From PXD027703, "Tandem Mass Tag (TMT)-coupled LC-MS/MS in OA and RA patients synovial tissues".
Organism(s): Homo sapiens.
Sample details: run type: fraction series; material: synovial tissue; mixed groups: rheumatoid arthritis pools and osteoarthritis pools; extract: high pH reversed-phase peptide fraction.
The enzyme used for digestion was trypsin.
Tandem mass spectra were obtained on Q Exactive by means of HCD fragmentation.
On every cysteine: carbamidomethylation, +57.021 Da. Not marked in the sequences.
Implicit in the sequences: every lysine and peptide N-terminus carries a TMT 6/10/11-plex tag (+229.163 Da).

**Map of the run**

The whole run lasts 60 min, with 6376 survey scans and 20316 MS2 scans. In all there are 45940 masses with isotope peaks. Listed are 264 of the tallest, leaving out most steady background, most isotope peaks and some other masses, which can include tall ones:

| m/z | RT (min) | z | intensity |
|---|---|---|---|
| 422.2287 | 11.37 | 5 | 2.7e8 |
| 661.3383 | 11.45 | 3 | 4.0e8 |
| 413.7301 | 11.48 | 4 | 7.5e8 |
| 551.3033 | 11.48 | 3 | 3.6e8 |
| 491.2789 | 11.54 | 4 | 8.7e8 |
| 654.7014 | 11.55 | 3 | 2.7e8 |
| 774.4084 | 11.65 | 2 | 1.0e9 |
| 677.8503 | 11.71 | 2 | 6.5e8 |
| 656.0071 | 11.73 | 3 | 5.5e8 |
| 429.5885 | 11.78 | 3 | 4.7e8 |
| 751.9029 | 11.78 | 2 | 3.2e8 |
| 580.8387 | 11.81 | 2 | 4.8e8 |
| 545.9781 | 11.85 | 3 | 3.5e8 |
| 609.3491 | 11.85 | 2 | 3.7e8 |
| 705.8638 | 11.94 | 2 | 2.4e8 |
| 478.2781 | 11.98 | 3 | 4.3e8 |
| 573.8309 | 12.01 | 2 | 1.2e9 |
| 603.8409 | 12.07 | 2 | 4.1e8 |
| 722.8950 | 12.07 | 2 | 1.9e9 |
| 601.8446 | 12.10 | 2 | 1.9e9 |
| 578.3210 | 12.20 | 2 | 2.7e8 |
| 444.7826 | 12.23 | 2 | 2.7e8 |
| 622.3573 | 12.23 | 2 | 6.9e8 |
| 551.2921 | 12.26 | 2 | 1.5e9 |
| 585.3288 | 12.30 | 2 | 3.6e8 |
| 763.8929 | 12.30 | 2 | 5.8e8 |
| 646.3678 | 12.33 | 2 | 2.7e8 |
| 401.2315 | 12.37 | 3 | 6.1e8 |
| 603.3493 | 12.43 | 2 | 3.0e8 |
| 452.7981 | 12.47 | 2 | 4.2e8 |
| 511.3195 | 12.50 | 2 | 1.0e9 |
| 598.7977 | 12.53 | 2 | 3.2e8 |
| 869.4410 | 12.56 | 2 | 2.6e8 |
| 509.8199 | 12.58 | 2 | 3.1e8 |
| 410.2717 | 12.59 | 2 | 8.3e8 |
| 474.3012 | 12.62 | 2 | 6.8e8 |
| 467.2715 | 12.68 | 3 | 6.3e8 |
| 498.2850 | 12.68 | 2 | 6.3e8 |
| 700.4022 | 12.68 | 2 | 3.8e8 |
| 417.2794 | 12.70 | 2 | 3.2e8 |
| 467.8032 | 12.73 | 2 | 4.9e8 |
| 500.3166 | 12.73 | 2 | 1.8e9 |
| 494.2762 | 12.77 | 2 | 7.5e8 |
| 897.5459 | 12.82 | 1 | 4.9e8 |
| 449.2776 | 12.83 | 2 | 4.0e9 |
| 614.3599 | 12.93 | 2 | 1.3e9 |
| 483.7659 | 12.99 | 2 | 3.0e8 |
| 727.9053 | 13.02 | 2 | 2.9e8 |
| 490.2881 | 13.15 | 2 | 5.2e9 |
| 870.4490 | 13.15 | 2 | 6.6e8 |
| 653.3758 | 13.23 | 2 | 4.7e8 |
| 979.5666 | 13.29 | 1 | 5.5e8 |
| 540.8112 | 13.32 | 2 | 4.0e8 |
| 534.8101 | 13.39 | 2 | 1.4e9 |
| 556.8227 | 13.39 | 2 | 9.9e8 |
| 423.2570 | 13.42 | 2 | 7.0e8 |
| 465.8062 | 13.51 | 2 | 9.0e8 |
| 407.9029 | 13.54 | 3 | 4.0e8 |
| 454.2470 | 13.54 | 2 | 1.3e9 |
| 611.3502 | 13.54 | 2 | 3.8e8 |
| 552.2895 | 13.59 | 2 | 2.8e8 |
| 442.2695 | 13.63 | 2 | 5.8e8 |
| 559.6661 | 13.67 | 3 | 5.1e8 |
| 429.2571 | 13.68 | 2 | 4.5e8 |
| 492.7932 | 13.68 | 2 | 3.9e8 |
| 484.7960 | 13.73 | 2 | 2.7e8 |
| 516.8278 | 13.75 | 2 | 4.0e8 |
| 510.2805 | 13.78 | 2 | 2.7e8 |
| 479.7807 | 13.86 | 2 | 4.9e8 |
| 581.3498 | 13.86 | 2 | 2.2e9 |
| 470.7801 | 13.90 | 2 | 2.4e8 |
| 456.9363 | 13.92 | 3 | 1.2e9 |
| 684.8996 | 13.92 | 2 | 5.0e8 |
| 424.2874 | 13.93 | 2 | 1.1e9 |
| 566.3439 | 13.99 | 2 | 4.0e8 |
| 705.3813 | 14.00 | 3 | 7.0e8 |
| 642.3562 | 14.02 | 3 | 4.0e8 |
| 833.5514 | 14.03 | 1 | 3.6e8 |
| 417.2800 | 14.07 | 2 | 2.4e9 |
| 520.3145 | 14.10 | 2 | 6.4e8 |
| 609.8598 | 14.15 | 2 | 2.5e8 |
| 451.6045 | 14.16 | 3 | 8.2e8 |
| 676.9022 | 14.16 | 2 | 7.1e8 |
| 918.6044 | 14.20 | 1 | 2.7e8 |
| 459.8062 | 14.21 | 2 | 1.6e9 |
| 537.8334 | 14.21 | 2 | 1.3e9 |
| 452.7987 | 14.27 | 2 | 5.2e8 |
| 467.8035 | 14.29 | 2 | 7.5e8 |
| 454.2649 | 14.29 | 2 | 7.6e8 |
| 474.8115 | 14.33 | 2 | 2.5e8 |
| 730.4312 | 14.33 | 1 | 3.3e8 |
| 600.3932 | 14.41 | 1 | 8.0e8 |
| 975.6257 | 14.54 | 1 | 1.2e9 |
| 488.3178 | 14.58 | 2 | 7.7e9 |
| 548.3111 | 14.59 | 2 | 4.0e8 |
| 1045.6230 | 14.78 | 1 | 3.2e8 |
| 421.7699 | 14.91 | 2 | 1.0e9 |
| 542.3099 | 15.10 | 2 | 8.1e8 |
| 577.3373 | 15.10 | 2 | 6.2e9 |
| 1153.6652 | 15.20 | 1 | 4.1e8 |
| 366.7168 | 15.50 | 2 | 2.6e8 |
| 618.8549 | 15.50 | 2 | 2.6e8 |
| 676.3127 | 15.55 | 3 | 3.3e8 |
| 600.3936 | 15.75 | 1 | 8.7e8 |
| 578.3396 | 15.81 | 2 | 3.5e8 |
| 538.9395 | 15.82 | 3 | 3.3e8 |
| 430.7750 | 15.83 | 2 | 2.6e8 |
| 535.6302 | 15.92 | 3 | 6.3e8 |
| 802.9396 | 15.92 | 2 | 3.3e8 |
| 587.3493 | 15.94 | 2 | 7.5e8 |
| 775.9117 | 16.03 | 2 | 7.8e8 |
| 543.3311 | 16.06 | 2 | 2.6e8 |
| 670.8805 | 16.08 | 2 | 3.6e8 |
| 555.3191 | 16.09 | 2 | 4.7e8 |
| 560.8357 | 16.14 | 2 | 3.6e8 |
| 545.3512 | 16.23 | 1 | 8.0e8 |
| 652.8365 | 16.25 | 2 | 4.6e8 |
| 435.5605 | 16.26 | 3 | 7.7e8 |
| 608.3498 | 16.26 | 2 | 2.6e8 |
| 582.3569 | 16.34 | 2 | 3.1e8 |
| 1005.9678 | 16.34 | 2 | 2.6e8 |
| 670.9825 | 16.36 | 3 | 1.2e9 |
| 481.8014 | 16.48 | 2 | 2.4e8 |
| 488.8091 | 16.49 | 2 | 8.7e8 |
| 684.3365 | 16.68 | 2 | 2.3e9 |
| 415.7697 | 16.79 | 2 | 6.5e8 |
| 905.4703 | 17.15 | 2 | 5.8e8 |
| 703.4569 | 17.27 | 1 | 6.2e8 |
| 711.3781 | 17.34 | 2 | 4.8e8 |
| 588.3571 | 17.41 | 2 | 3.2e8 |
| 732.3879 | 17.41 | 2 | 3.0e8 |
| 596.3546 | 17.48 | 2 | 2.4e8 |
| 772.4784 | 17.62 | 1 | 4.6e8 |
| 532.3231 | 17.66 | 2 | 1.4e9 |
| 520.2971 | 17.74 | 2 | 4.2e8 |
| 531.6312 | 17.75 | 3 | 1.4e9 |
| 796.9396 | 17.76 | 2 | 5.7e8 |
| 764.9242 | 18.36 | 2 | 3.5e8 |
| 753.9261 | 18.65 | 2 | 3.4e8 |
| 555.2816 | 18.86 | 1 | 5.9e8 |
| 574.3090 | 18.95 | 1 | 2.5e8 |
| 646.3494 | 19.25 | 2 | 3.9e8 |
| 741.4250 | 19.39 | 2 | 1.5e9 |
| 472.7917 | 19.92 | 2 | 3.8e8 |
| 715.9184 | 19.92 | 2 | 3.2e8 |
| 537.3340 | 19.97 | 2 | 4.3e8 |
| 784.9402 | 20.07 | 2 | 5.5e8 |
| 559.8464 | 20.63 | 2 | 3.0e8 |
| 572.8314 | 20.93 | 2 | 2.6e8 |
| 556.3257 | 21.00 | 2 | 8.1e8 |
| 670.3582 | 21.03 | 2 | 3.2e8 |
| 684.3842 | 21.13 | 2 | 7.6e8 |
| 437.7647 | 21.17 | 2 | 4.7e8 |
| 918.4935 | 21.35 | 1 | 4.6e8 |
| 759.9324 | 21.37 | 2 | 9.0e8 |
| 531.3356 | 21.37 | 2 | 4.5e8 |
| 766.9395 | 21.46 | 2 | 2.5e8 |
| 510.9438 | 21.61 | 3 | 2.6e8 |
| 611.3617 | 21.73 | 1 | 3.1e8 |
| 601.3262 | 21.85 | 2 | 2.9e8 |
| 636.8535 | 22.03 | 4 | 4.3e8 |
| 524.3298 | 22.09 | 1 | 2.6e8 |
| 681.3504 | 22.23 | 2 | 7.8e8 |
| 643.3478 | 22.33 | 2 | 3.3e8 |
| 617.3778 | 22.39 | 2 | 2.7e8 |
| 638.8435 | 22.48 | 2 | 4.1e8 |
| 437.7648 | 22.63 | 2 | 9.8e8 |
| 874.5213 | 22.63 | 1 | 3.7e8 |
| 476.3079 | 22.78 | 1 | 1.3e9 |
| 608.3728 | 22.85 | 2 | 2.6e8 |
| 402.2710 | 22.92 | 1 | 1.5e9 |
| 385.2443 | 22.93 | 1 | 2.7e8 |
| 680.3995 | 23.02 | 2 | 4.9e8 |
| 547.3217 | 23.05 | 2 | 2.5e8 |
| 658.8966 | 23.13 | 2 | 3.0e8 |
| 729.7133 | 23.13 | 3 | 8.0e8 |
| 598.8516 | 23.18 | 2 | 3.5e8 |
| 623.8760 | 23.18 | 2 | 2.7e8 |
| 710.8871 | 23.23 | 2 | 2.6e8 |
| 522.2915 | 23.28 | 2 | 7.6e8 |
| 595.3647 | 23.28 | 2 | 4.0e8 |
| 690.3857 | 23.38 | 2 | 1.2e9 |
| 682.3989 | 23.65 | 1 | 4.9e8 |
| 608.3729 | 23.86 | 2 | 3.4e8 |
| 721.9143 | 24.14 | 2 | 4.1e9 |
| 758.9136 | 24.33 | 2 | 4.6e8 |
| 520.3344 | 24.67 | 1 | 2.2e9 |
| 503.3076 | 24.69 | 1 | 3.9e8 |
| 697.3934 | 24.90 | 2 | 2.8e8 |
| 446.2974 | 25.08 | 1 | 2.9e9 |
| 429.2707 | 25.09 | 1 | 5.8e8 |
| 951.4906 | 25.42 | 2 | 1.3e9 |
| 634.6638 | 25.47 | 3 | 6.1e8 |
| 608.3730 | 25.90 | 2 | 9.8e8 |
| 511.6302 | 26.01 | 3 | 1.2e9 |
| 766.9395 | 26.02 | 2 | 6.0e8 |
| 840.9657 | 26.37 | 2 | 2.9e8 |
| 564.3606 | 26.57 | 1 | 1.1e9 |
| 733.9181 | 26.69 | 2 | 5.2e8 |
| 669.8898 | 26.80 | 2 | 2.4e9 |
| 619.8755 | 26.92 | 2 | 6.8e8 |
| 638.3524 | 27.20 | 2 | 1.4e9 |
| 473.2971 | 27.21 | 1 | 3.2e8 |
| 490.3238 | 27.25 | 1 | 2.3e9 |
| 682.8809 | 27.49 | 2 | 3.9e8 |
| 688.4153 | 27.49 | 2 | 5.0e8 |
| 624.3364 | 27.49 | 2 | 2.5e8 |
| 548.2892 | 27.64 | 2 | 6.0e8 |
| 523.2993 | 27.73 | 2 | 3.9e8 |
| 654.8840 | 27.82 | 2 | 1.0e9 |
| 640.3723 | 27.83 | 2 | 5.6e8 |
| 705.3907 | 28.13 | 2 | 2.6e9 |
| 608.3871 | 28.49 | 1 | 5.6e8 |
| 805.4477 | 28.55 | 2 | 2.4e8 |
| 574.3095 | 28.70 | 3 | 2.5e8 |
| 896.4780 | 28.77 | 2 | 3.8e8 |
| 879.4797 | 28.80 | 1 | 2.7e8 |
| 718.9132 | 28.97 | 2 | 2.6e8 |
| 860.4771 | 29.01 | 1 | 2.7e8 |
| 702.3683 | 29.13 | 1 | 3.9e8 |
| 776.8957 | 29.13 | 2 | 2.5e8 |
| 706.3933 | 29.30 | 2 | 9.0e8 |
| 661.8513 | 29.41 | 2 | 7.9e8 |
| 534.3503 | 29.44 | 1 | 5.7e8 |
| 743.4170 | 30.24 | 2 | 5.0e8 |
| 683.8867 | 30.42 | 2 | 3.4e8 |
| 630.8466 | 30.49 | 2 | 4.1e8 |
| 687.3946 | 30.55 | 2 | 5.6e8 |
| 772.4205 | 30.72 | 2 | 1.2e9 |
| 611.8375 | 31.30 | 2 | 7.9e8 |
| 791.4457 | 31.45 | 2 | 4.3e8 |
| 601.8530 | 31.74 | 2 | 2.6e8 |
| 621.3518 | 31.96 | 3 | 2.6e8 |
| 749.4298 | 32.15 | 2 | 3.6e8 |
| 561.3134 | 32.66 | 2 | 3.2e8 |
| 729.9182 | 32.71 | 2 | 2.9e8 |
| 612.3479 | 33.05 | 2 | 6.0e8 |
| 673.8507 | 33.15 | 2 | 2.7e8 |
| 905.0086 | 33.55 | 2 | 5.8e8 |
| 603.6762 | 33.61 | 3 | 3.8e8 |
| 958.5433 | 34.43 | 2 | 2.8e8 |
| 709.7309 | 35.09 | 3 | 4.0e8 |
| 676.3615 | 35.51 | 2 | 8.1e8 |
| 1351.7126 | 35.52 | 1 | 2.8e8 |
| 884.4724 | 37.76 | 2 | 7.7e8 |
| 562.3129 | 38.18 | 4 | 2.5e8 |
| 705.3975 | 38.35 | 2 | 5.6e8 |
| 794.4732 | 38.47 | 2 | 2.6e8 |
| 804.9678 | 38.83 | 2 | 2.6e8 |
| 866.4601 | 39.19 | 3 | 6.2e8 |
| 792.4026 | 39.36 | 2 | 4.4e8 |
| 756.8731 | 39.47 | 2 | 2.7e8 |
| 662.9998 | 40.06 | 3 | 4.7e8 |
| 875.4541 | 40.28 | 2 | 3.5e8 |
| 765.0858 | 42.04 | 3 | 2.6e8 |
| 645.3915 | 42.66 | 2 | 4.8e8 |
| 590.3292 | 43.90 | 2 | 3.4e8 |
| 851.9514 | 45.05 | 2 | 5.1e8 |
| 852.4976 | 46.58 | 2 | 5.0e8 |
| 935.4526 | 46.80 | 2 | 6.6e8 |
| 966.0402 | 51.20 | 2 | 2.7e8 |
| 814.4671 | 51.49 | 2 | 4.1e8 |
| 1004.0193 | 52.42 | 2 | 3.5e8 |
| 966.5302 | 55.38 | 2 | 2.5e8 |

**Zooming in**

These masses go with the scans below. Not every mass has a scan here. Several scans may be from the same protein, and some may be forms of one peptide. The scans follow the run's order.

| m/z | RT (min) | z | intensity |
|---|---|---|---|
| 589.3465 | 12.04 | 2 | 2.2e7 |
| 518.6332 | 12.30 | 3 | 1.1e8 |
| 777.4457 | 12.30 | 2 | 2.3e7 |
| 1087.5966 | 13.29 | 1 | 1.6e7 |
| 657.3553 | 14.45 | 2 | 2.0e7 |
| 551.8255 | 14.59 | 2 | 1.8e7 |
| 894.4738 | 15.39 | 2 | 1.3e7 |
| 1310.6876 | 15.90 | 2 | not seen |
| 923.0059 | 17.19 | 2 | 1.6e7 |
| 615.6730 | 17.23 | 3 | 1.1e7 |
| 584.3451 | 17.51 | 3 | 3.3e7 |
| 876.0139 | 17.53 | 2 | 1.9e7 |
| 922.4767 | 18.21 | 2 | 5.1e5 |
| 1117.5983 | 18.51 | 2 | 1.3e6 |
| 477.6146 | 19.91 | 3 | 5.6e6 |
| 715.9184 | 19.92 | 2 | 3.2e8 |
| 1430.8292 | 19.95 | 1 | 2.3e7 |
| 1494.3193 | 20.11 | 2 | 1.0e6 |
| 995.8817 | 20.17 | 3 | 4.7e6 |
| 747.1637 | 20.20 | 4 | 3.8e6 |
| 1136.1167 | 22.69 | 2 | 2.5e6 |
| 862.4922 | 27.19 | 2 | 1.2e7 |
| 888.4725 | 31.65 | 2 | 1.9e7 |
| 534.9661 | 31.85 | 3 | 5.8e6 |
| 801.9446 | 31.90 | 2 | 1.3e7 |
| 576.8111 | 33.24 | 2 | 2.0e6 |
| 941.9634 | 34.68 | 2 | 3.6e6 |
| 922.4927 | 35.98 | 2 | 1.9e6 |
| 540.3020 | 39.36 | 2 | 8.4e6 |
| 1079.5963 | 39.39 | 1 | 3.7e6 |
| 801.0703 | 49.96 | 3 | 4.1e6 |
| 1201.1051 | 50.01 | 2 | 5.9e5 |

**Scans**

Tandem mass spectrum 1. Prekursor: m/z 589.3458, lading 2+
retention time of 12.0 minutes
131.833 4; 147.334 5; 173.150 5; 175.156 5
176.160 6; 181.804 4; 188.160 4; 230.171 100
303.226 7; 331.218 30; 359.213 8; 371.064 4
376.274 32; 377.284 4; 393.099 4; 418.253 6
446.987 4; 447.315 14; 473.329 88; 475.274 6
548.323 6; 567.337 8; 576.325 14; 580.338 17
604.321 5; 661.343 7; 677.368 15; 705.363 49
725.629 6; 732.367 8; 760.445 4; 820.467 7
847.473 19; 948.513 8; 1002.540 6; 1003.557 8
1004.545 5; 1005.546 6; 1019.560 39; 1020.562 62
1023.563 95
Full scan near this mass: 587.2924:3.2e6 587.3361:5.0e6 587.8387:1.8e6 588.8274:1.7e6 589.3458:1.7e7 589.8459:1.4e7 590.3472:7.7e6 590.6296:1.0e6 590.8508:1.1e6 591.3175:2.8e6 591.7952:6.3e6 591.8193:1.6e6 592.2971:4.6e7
Fragment annotation: 376.27 y1, 473.33 y2, 760.45 y5, 847.47 y6, 331.22 b1, 418.25 b2, 475.27 b3, 576.33 b4, 705.36 b5, 303.23 a1, 548.32 a4, 677.37 a5, 580.34 precursor-H2O^2+, 230.17 cleaved tag
Putative peptide: TSGTEPK, near certain
From: Phosphopentomutase (PGM2, Q96G03) (or a close relative)

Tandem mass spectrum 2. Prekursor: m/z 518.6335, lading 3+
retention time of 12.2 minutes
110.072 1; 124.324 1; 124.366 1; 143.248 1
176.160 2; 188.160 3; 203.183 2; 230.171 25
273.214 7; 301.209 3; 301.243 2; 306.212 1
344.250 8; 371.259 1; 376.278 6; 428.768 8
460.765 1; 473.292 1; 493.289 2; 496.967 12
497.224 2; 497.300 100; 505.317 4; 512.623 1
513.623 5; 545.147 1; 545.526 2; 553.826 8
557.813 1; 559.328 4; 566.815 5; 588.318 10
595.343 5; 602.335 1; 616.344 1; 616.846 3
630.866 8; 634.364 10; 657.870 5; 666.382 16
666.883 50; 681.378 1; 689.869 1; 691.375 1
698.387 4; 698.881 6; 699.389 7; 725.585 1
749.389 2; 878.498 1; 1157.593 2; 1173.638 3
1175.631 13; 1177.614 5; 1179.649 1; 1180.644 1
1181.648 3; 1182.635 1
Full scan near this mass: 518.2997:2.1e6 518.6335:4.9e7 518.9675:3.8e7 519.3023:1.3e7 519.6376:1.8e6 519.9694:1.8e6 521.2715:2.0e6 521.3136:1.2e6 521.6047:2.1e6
Fragment annotation: 376.28 y1, 505.32 y2, 634.36 y3, 749.39 y4, 553.83 y5^2+, 301.21 b1, 460.77 b4^2+, 616.34 y3-H2O, 273.21 a1, 497.30 precursor-CH4SO^3+, 512.62 precursor-H2O^3+, 230.17 cleaved tag
Putative peptide: AM[Oxidation]KDEEK, very likely
From: Tropomyosin beta chain (TPM2, P07951) (or a close relative)

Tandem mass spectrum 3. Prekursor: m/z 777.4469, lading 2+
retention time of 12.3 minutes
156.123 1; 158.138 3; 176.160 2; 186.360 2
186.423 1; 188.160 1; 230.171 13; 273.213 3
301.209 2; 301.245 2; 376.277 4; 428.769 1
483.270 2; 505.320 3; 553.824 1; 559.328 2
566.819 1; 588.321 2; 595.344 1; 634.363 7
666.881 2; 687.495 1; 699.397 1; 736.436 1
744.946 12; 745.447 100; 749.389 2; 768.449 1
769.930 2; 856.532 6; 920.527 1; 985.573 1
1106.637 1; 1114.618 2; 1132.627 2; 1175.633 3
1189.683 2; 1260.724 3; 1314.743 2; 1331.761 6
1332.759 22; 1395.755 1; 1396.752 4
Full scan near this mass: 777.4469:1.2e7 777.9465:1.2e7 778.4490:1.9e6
The same neutral mass as scan 2, in a different charge state and at about the same time. Recurring here: that scan's b1, y1, y2, y3, y4 and y5^2+.
Fragment annotation: 376.28 y1, 505.32 y2, 634.36 y3, 749.39 y4, 1106.64 y5, 553.82 y5^2+, 301.21 b1, 920.53 b4, 1189.68 y6-CH4SO, 856.53 b4-CH4SO, 985.57 b5-CH4SO, 1114.62 b6-CH4SO, 273.21 a1, 745.45 precursor-CH4SO^2+, 768.45 precursor-H2O^2+, 230.17 cleaved tag
Putative peptide: AM[Oxidation]KDEEK, very likely
From: Tropomyosin beta chain (TPM2, P07951) (or a close relative)

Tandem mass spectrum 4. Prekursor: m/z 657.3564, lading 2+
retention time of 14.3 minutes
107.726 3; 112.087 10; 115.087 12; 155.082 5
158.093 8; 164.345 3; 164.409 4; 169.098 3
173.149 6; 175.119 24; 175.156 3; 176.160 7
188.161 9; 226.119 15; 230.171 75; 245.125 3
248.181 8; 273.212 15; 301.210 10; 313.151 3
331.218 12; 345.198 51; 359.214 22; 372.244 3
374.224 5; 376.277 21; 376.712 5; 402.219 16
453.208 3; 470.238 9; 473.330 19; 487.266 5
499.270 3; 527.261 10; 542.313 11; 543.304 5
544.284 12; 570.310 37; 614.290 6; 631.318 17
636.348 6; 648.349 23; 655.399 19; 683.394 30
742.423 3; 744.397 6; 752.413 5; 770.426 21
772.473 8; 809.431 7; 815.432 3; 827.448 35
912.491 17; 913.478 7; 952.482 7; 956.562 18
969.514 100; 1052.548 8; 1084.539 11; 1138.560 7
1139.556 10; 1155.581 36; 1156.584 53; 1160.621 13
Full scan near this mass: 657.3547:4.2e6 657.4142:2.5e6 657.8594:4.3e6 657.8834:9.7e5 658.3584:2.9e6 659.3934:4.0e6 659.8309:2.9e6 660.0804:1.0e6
Fragment annotation: 175.12 y1, 487.27 y4, 544.28 y5, 631.32 y6, 744.40 y7, 815.43 y8, 912.49 y9, 969.51 y10, 345.20 b1, 402.22 b2, 499.27 b3, 570.31 b4, 683.39 b5, 770.43 b6, 827.45 b7, 158.09 y1-NH3, 245.13 y2-NH3, 470.24 y4-NH3, 527.26 y5-NH3, 614.29 y6-NH3, 952.48 y10-NH3, 752.41 b6-H2O, 809.43 b7-H2O, 374.22 a2, 542.31 a4, 655.40 a5, 648.35 precursor-H2O^2+, 155.08 int GP, 169.10 int PA, 226.12 int PQ, 313.15 int PQS, 112.09 imm R-NH3, 230.17 cleaved tag
Putative peptide: DGPALSGPQSR, near certain
From: Thymidine phosphorylase (TYMP, P19971)

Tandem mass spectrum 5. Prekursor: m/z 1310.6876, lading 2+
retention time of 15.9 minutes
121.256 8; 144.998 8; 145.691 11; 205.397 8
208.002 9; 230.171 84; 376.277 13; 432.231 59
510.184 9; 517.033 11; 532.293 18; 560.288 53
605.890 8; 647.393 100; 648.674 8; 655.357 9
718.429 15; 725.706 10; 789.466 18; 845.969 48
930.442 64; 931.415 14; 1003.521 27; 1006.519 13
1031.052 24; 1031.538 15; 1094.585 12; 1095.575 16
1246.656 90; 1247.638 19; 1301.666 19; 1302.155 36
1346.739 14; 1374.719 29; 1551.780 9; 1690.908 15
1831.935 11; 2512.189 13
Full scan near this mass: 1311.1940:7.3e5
Fragment annotation: 376.28 y1, 647.39 y4, 718.43 y5, 789.47 y6, 1246.66 y11, 1690.91 y13, 845.97 y13^2+, 1031.05 y17^2+, 432.23 b2, 560.29 b4, 930.44 b8, 1374.72 b10, 1831.94 b15, 532.29 a4, 1346.74 a10, 1301.67 precursor-H2O^2+, 1302.16 precursor-NH3^2+, 230.17 cleaved tag
Putative peptide: SDGAPASDSKPGSSEAAPSSK, very likely
From: Brain acid soluble protein 1 (BASP1, P80723)

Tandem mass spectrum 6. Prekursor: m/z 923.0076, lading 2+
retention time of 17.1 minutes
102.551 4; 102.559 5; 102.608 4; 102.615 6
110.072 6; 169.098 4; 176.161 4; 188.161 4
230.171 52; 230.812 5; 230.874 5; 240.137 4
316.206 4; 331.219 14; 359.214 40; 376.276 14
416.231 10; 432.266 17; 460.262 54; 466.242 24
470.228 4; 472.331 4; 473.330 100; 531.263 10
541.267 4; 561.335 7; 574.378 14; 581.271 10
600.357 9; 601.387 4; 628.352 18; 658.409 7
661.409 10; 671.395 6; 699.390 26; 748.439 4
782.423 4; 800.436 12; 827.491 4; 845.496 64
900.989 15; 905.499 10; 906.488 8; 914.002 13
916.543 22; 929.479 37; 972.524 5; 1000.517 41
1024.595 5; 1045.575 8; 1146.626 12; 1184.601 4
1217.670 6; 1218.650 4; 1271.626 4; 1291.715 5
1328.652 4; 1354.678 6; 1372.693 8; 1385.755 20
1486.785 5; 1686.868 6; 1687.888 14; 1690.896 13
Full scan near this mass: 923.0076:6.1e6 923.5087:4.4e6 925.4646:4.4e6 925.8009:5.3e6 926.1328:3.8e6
Fragment annotation: 376.28 y1, 473.33 y2, 574.38 y3, 661.41 y4, 748.44 y5, 845.50 y6, 1045.58 y8, 1146.63 y9, 1217.67 y10, 1385.76 y12, 1486.79 y13, 359.21 b1, 460.26 b2, 628.35 b4, 699.39 b5, 800.44 b6, 929.48 b7, 1000.52 b8, 1184.60 b10, 1271.63 b11, 1372.69 b12, 827.49 y6-H2O, 782.42 b6-H2O, 1354.68 b12-H2O, 331.22 a1, 432.27 a2, 600.36 a4, 671.40 a5, 972.52 a8, 914.00 precursor-H2O^2+, 169.10 int PA, 240.14 int PAA, 470.23 int PAATE, 541.27 int PAATEA, 230.17 cleaved tag
Putative peptide: ETPAATEAPSSTPK, near certain
From: Brain acid soluble protein 1 (BASP1, P80723)

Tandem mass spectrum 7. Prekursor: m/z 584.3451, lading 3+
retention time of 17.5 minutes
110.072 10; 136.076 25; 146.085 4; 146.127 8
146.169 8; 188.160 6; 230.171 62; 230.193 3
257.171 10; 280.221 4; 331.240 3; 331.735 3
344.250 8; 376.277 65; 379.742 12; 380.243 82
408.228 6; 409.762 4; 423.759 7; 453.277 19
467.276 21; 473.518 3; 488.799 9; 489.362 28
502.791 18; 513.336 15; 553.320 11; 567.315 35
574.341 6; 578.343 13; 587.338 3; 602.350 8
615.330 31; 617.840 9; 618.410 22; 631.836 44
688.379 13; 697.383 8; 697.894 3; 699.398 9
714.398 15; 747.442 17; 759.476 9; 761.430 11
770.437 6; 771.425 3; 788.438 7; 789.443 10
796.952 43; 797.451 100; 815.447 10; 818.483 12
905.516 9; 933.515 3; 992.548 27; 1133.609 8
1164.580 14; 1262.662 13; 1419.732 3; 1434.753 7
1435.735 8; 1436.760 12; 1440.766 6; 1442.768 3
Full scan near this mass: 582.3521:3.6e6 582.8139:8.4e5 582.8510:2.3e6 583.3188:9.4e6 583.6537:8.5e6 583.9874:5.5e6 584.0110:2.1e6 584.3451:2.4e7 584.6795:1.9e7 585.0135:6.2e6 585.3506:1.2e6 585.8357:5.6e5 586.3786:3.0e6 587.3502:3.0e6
Fragment annotation: 376.28 y1, 489.36 y2, 618.41 y3, 747.44 y4, 818.48 y5, 905.52 y6, 992.55 y7, 759.48 b3, 380.24 b3^2+, 423.76 b4^2+, 467.28 b5^2+, 502.79 b6^2+, 567.32 b7^2+, 1262.66 b8, 631.84 b8^2+, 688.38 b9^2+, 578.34 precursor-H2O^3+, 230.17 cleaved tag
Putative peptide: KGDSSAEELK, near certain
From: Large ribosomal subunit protein eL13 (RPL13, P26373)

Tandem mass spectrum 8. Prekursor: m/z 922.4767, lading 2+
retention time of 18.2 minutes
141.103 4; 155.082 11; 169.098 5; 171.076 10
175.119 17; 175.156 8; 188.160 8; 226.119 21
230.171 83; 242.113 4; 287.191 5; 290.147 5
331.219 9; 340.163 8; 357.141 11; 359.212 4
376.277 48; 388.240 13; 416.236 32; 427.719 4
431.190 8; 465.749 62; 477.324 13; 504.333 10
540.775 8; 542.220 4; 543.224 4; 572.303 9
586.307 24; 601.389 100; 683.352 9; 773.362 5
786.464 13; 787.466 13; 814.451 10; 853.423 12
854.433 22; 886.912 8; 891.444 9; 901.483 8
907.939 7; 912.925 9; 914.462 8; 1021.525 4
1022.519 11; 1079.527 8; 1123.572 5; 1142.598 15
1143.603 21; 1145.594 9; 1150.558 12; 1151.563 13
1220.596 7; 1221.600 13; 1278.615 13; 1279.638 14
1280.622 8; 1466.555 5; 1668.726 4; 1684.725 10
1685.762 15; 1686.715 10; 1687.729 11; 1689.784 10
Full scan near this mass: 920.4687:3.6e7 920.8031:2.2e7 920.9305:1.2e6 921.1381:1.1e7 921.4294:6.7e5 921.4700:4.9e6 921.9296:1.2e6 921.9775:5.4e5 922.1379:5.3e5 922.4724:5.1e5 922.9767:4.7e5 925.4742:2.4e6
Fragment annotation: 376.28 y1, 477.32 y2, 1022.52 y8, 359.21 b1, 891.44 y6-NH3, 331.22 a1, 230.17 cleaved tag
Putative peptide: EQTFSGGTSQDTK, toss-up
From: Thyroid hormone receptor-associated protein 3 (THRAP3, Q9Y2W1), if the peptide is right

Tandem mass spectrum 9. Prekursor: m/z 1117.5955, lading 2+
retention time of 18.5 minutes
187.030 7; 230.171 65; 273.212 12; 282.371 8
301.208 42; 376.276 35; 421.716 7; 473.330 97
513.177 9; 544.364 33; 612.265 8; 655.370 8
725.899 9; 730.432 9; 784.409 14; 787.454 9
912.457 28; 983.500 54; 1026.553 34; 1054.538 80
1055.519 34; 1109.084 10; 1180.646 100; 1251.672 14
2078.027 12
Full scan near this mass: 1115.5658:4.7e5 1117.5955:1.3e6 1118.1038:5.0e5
Fragment annotation: 376.28 y1, 473.33 y2, 544.36 y3, 730.43 y5, 787.45 y6, 1180.65 y11, 1251.67 y12, 725.90 y14^2+, 301.21 b1, 655.37 b4, 784.41 b5, 912.46 b6, 983.50 b7, 1054.54 b8, 273.21 a1, 1109.08 precursor-NH3^2+, 612.27 int PEQEQ, 230.17 cleaved tag
Putative peptide: APEQEQAAPGPAAGGEAPK, near certain
From: Brain acid soluble protein 1 (BASP1, P80723)

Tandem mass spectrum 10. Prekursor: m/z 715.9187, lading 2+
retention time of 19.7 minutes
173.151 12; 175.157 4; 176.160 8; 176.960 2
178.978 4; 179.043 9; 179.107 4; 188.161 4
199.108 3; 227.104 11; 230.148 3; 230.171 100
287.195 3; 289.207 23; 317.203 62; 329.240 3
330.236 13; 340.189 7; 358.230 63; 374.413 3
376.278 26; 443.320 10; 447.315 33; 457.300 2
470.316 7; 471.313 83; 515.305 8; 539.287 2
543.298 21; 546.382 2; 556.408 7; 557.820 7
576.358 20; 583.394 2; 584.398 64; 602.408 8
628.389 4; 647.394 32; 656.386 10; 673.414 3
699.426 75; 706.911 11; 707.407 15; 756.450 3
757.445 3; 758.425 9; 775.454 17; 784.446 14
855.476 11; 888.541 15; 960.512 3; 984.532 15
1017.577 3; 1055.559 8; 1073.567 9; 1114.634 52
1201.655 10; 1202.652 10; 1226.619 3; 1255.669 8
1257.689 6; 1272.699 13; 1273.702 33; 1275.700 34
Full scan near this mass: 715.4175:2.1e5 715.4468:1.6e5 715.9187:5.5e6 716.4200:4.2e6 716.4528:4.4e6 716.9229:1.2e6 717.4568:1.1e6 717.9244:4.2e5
Fragment annotation: 376.28 y1, 447.32 y2, 576.36 y3, 647.39 y4, 775.45 y5, 888.54 y6, 1017.58 y7, 1114.63 y8, 557.82 y8^2+, 317.20 b1, 543.30 b3, 656.39 b4, 784.45 b5, 855.48 b6, 984.53 b7, 1055.56 b8, 757.45 y5-H2O, 758.43 y5-NH3, 289.21 a1, 515.31 a3, 628.39 a4, 756.45 a5, 706.91 precursor-H2O^2+, 707.41 precursor-NH3^2+, 340.19 int PEL, 539.29 int PELQA, 230.17 cleaved tag
Putative peptide: SPELQAEAK, near certain
From: Apolipoprotein A-II (APOA2, P02652)

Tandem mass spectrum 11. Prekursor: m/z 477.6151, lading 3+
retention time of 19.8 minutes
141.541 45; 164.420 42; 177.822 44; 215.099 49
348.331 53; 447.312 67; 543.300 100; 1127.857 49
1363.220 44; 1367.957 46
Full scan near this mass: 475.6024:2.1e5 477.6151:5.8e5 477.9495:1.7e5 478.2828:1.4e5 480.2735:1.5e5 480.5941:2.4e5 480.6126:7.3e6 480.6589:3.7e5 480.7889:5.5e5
Fragment annotation: 447.31 y2, 543.30 b3
Putative peptide: SPELQAEAK, very likely
From: Apolipoprotein A-II (APOA2, P02652)

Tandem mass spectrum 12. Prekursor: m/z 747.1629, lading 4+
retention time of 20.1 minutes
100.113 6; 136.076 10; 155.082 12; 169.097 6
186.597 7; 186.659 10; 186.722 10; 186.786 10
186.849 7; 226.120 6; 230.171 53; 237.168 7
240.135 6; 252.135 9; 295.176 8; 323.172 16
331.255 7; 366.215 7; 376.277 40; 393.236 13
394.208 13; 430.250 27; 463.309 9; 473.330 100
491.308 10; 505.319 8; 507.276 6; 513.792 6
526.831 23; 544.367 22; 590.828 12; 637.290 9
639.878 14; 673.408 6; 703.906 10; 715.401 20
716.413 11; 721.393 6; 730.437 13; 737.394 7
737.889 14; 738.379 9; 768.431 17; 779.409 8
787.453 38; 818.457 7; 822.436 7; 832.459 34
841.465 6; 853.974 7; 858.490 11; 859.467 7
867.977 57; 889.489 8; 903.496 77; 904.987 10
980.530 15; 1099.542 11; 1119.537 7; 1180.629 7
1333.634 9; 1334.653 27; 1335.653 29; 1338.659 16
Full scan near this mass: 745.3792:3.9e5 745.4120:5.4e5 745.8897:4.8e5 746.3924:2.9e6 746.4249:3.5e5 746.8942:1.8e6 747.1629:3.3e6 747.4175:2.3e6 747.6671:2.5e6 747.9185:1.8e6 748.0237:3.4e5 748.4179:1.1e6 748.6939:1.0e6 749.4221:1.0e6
Against scan 9, the neutral mass is about 751.45 Da heavier. Shared peaks include scan 9's y1, y2, y3, y5 and y6.
Fragment annotation: 376.28 y1, 473.33 y2, 237.17 y2^2+, 544.37 y3, 673.41 y4, 730.44 y5, 787.45 y6, 858.49 y7, 513.79 y9^2+, 590.83 y11^2+, 430.25 b2, 491.31 b5^2+, 526.83 b6^2+, 639.88 b8^2+, 703.91 b9^2+, 768.43 b10^2+, 832.46 b11^2+, 867.98 b12^2+, 903.50 b13^2+, 980.53 b15^2+, 841.47 y7-NH3, 859.47 b12-NH3^2+, 155.08 int PG, 169.10 int AP, 226.12 int APG, 240.14 int AAP, 252.14 int PGP, 323.17 int APGP, 394.21 int PGPAA, 230.17 cleaved tag
Putative peptide: AEPPKAPEQEQAAPGPAAGGEAPK, near certain
From: Brain acid soluble protein 1 (BASP1, P80723)

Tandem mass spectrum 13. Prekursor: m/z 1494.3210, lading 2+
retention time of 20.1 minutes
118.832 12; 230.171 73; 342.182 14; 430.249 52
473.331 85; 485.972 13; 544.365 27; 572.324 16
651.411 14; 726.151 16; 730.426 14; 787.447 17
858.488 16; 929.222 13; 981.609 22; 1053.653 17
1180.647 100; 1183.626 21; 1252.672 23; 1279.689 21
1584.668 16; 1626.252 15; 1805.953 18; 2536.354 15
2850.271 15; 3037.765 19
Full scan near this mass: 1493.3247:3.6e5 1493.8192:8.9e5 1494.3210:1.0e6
Fragment annotation: 473.33 y2, 544.37 y3, 730.43 y5, 787.45 y6, 858.49 y7, 1180.65 y11, 430.25 b2, 981.61 b5, 1805.95 b13, 230.17 cleaved tag
Putative peptide: AEPPKAPEQEQAAPGPAAGGEAPK with an M+2 precursor, very likely
From: Brain acid soluble protein 1 (BASP1, P80723)

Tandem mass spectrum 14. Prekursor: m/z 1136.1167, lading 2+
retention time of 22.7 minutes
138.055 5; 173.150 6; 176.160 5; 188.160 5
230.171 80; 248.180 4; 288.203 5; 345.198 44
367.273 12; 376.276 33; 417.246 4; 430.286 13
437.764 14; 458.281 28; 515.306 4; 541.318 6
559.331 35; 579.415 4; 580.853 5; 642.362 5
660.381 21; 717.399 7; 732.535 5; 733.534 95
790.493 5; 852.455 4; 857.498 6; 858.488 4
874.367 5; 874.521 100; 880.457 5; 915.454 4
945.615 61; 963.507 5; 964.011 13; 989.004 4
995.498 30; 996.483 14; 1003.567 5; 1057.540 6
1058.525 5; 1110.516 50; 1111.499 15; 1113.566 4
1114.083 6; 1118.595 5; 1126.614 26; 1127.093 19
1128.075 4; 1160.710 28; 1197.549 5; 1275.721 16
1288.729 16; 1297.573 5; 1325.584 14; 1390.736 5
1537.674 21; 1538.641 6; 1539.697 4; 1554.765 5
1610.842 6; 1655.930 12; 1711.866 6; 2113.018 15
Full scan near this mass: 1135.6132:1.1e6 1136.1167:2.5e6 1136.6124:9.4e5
Fragment annotation: 376.28 y1, 733.53 y2, 945.62 y4, 1160.71 y6, 1275.72 y7, 1390.74 y8, 1610.84 y10, 1711.87 y11, 963.51 y13^2+, 345.20 b1, 458.28 b2, 559.33 b3, 660.38 b4, 717.40 b5, 880.46 b6, 995.50 b7, 1110.52 b8, 1197.55 b9, 1325.58 b10, 1537.67 b12, 541.32 b3-H2O, 642.36 b4-H2O, 430.29 a2, 1126.61 precursor-H2O^2+, 1127.09 precursor-NH3^2+, 230.17 cleaved tag, 964.01 y13^2+ isotope
Putative peptide: DLTTGYDDSQPDKK with an M+1 precursor, near certain
From: Phosphopentomutase (PGM2, Q96G03)

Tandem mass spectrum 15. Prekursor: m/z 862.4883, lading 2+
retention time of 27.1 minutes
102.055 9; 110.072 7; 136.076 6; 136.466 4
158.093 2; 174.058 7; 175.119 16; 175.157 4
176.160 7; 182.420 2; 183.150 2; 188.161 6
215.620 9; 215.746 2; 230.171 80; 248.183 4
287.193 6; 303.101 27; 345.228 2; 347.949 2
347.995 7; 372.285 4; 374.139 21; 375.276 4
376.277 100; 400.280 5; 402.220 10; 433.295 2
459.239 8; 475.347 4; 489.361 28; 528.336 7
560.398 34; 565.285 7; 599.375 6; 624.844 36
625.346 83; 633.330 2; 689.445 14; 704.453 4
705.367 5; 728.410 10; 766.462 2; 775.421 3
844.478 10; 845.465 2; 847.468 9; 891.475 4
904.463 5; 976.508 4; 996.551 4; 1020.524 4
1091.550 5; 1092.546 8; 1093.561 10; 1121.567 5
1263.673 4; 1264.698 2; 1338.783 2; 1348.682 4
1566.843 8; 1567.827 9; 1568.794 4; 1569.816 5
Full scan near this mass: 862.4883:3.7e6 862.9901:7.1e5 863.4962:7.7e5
Fragment annotation: 376.28 y1, 475.35 y2, 704.45 y4, 996.55 y6, 287.19 b1, 400.28 b2, 528.34 b3, 599.38 b4, 728.41 b5, 891.48 b6, 1020.52 b7, 1121.57 b8, 1348.68 b10, 372.29 a2, 102.06 imm E, 136.08 imm Y, 230.17 cleaved tag
Putative peptide: GLQAEYETQVK, near certain
From: Rho GTPase-activating protein 4 (ARHGAP4, P98171)

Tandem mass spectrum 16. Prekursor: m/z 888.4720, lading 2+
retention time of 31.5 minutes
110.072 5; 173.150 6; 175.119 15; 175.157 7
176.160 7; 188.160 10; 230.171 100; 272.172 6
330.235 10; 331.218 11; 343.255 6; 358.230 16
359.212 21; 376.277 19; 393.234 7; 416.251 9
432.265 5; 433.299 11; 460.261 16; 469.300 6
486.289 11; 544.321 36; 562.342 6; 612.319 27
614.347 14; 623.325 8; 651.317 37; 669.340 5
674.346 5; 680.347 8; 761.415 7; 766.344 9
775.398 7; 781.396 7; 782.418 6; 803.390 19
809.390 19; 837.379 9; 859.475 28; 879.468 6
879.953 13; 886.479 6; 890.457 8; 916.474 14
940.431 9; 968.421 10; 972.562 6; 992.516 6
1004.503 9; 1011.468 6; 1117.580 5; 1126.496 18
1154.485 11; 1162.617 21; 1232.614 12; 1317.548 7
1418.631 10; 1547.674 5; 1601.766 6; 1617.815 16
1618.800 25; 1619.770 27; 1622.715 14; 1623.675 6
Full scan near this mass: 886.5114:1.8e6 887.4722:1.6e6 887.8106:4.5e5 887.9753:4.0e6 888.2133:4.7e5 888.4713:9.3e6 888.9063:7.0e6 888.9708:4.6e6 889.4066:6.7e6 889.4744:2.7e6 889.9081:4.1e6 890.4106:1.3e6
Fragment annotation: 175.12 y1, 544.32 y4, 886.48 y7, 358.23 b1, 486.29 b2, 614.35 b3, 761.42 b4, 890.46 b5, 1004.50 b6, 1117.58 b7, 1232.61 b8, 330.24 a1, 879.47 precursor-H2O^2+, 879.95 precursor-NH3^2+, 230.17 cleaved tag
Putative peptide: QQQFENLDQQLR, near certain
From: Sorting nexin-2 (SNX2, O60749)

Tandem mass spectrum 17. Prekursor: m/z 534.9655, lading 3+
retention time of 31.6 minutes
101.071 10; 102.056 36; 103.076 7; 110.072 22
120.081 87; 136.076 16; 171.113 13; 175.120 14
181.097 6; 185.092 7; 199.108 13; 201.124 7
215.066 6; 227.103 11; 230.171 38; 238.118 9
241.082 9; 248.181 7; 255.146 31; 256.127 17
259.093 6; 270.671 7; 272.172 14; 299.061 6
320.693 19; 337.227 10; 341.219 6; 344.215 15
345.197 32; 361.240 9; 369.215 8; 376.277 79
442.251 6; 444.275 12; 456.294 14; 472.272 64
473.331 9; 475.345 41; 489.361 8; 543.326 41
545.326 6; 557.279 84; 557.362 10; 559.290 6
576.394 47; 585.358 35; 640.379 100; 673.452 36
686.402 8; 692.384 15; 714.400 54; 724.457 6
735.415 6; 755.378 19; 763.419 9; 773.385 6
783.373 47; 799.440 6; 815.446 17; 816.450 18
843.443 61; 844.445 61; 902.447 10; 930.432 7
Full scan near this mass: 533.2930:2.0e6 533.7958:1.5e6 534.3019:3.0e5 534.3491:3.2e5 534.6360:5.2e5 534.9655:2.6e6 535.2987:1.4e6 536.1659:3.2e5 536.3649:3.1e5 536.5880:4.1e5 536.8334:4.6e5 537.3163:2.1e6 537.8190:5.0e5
Fragment annotation: 376.28 y1, 475.35 y2, 576.39 y3, 673.45 y4, 337.23 y4^2+, 345.20 b1, 442.25 b2, 557.28 b3, 783.37 b5, 755.38 a5, 102.06 imm E, 120.08 imm F, 230.17 cleaved tag
Putative peptide: DPDPEFPTVK, near certain
From: Phosphopentomutase (PGM2, Q96G03)

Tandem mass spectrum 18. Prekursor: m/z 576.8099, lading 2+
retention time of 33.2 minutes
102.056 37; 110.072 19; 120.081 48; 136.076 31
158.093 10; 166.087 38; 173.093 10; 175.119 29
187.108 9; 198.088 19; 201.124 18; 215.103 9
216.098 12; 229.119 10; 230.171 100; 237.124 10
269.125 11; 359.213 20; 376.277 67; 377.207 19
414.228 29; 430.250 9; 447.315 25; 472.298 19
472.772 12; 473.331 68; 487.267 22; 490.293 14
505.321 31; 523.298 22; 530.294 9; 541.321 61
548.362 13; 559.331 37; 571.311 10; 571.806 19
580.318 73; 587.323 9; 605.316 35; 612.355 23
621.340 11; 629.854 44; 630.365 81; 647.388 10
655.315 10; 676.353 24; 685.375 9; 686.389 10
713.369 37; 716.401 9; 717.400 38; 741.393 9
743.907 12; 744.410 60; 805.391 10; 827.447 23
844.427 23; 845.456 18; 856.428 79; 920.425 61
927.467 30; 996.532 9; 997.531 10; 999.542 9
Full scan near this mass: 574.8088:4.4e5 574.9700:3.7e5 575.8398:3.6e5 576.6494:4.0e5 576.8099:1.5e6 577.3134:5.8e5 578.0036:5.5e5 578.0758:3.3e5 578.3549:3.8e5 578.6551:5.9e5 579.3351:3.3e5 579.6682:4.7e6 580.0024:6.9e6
Fragment annotation: 166.09 y1, 237.12 y2, 359.21 b1, 472.30 b2, 559.33 b3, 630.37 b4, 744.41 b5, 845.46 b6, 541.32 b3-H2O, 612.36 b4-H2O, 827.45 b6-H2O, 102.06 imm E, 120.08 imm F, 230.17 cleaved tag
Putative peptide: ELSANTAAF, near certain
From: Sorting nexin-2 (SNX2, O60749)

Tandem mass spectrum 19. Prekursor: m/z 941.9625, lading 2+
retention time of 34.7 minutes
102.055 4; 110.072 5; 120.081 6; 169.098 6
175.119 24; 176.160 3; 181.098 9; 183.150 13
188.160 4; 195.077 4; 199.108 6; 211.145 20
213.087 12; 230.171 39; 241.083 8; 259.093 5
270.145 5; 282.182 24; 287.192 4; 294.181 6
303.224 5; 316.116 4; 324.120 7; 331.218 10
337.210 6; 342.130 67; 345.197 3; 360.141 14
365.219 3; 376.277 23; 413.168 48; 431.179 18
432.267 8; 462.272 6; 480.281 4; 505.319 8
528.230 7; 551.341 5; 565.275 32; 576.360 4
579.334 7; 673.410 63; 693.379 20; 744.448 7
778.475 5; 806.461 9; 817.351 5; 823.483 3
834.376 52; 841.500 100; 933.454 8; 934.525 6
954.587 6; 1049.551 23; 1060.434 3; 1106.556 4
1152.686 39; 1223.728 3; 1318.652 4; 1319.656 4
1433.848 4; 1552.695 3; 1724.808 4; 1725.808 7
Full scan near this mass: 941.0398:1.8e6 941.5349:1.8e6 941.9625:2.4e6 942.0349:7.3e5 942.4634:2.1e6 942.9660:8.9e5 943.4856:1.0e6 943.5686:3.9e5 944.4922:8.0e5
Fragment annotation: 175.12 y1, 565.28 y4, 834.38 y7, 1552.70 y13, 331.22 b1, 432.27 b2, 579.33 b3, 693.38 b4, 806.46 b5, 934.53 b6, 1049.55 b7, 1318.65 b10, 817.35 y7-NH3, 1060.43 y9-NH3, 303.22 a1, 551.34 a3, 933.45 precursor-NH3^2+, 120.08 imm F, 230.17 cleaved tag, 1319.66 b10 isotope
Putative peptide: TTFNIQDGPDFQDR, near certain
From: Thioredoxin, mitochondrial (TXN2, Q99757)

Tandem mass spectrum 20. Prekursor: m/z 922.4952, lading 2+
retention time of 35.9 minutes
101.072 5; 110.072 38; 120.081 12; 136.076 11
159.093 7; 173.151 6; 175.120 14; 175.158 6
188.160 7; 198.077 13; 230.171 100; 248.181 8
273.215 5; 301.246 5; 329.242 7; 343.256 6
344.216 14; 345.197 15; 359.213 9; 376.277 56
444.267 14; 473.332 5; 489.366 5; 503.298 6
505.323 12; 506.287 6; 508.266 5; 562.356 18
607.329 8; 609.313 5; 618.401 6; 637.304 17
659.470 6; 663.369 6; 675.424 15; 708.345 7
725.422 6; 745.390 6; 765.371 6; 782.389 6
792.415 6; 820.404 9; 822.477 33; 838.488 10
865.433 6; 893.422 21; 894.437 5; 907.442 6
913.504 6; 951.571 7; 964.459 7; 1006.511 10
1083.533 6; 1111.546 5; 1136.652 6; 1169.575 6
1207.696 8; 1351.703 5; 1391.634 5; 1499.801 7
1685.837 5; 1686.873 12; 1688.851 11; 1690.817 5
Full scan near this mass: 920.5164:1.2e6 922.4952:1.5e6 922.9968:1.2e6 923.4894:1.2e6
Fragment annotation: 376.28 y1, 505.32 y2, 618.40 y3, 675.42 y4, 838.49 y5, 951.57 y6, 1136.65 y8, 1207.70 y9, 1499.80 y11, 345.20 b1, 508.27 b2, 637.30 b3, 708.35 b4, 765.37 b5, 893.42 b6, 1006.51 b7, 1169.58 b8, 609.31 a3, 865.43 a6, 913.50 precursor-H2O^2+, 101.07 imm Q, 136.08 imm Y, 230.17 cleaved tag
Putative peptide: DYEAGQLYGLEK, near certain
From: La-related protein 1 (LARP1, Q6PKG0)

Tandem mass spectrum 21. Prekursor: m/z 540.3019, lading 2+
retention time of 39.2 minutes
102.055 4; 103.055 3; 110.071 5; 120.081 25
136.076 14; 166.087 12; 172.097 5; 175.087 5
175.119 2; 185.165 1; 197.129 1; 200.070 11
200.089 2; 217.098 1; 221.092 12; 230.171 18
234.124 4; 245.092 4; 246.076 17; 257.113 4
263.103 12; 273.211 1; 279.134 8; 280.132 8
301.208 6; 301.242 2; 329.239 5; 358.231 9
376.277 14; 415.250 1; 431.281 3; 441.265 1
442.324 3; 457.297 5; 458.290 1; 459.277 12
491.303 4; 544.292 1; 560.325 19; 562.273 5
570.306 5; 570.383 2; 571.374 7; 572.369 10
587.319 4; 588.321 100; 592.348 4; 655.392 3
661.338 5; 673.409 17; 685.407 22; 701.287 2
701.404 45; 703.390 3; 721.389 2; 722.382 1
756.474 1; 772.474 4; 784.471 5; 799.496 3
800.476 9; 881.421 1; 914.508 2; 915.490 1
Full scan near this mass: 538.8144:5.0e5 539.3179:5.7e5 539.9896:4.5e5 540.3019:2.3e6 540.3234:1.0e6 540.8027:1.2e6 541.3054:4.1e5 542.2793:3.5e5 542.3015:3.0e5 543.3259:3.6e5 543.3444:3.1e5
Fragment annotation: 166.09 y1, 280.13 y2, 722.38 y6, 301.21 b1, 358.23 b2, 459.28 b3, 588.32 b4, 701.40 b5, 800.48 b6, 914.51 b7, 263.10 y2-NH3, 441.27 b3-H2O, 570.31 b4-H2O, 273.21 a1, 431.28 a3, 560.33 a4, 673.41 a5, 772.47 a6, 102.06 imm E, 120.08 imm F, 230.17 cleaved tag
Putative peptide: AGTELVNF, near certain
From: Apolipoprotein A-II (APOA2, P02652)

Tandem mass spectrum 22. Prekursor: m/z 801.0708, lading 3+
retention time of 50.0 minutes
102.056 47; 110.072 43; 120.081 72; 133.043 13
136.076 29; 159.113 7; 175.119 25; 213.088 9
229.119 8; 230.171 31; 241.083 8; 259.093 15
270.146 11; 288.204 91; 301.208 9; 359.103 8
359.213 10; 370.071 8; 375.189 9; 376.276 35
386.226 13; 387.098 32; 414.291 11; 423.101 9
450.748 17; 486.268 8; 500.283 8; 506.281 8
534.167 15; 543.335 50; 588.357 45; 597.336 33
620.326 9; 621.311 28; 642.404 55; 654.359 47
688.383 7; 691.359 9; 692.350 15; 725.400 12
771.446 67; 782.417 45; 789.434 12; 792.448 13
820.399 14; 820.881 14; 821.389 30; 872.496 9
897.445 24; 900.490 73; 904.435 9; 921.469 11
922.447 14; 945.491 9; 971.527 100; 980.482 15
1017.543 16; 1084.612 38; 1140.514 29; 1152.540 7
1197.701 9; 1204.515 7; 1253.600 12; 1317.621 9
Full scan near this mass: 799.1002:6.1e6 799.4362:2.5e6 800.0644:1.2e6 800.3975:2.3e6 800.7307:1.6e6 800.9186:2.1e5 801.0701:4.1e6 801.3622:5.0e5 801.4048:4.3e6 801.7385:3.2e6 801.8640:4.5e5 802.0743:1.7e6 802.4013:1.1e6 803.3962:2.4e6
Fragment annotation: 175.12 y1, 288.20 y2, 500.28 y4, 597.34 y5, 654.36 y6, 725.40 y7, 782.42 y8, 897.45 y9, 1204.52 y11, 301.21 b1, 414.29 b2, 543.34 b3, 642.40 b4, 771.45 b5, 900.49 b6, 971.53 b7, 1084.61 b8, 1197.70 b9, 980.48 y10-CH4SO, 1140.51 y11-CH4SO, 1253.60 y12-CH4SO, 872.50 a6, 213.09 int PD, 229.12 int EV, 241.08 int EE-H2O, 259.09 int EE, 423.10 int CM[Oxidation]D, 102.06 imm E, 133.04 imm C(cam), 230.17 cleaved tag
Putative peptide: ALEVEEALLCM[Oxidation]DGAGPPDLR, near certain
From: Thymidine phosphorylase (TYMP, P19971)

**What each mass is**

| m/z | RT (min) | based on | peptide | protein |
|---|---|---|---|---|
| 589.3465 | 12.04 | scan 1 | TSGTEPK | PGM2 (or a close relative) |
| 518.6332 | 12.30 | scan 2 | AM[Oxidation]KDEEK | TPM2 (or a close relative) |
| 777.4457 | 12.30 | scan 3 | AM[Oxidation]KDEEK | TPM2 (or a close relative) |
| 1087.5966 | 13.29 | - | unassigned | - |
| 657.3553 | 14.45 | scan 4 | DGPALSGPQSR | TYMP |
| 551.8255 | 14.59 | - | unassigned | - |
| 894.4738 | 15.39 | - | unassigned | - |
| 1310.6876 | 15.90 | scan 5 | SDGAPASDSKPGSSEAAPSSK | BASP1 |
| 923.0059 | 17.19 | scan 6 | ETPAATEAPSSTPK | BASP1 |
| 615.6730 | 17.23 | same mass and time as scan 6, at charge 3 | ETPAATEAPSSTPK | BASP1 |
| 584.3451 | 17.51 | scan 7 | KGDSSAEELK | RPL13 |
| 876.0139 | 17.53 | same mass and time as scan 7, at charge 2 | KGDSSAEELK | RPL13 |
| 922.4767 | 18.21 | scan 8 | EQTFSGGTSQDTK (uncertain) | THRAP3, if the peptide is right |
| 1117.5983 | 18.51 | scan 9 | APEQEQAAPGPAAGGEAPK | BASP1 |
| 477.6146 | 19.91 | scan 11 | SPELQAEAK | APOA2 |
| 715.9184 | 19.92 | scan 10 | SPELQAEAK | APOA2 |
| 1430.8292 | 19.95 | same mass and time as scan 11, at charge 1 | SPELQAEAK | APOA2 |
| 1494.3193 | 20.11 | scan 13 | AEPPKAPEQEQAAPGPAAGGEAPK with an M+2 precursor | BASP1 |
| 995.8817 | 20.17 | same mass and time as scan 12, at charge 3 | AEPPKAPEQEQAAPGPAAGGEAPK | BASP1 |
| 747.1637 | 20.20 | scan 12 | AEPPKAPEQEQAAPGPAAGGEAPK | BASP1 |
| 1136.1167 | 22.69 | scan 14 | DLTTGYDDSQPDKK with an M+1 precursor | PGM2 |
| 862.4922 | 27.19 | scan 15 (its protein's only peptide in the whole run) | GLQAEYETQVK | ARHGAP4 (rests on one peptide) |
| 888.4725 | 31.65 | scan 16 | QQQFENLDQQLR | SNX2 |
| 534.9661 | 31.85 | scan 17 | DPDPEFPTVK | PGM2 |
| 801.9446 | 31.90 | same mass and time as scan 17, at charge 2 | DPDPEFPTVK | PGM2 |
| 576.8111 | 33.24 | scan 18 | ELSANTAAF | SNX2 |
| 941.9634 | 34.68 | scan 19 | TTFNIQDGPDFQDR | TXN2 |
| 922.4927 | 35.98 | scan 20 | DYEAGQLYGLEK | LARP1 |
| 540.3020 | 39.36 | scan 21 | AGTELVNF | APOA2 |
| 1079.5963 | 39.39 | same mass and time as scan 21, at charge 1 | AGTELVNF | APOA2 |
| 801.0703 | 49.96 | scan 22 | ALEVEEALLCM[Oxidation]DGAGPPDLR | TYMP |
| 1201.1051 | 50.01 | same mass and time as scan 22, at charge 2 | ALEVEEALLCM[Oxidation]DGAGPPDLR | TYMP |

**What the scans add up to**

- Scans 1, 14 and 17: 3 peptides of Phosphopentomutase (PGM2, Q96G03). These scans cover residues 283-292, 520-533 and 559-565 of its 612 residues. 1 of the peptides could also come from a close relative.
- Scans 4 and 22: 2 peptides of Thymidine phosphorylase (TYMP, P19971). These scans cover residues 284-303 and 443-453 of its 482 residues.
- Scans 5, 6, 9, 12 and 13: 4 peptides of Brain acid soluble protein 1 (BASP1, P80723). These scans cover residues 98-121 and 164-198 of its 227 residues.
- Scans 10, 11 and 21: 2 peptides of Apolipoprotein A-II (APOA2, P02652). These scans cover residues 54-62 and 79-86 of its 100 residues.
- Scans 16 and 18: 2 peptides of Sorting nexin-2 (SNX2, O60749). These scans cover residues 310-321 and 336-344 of its 519 residues.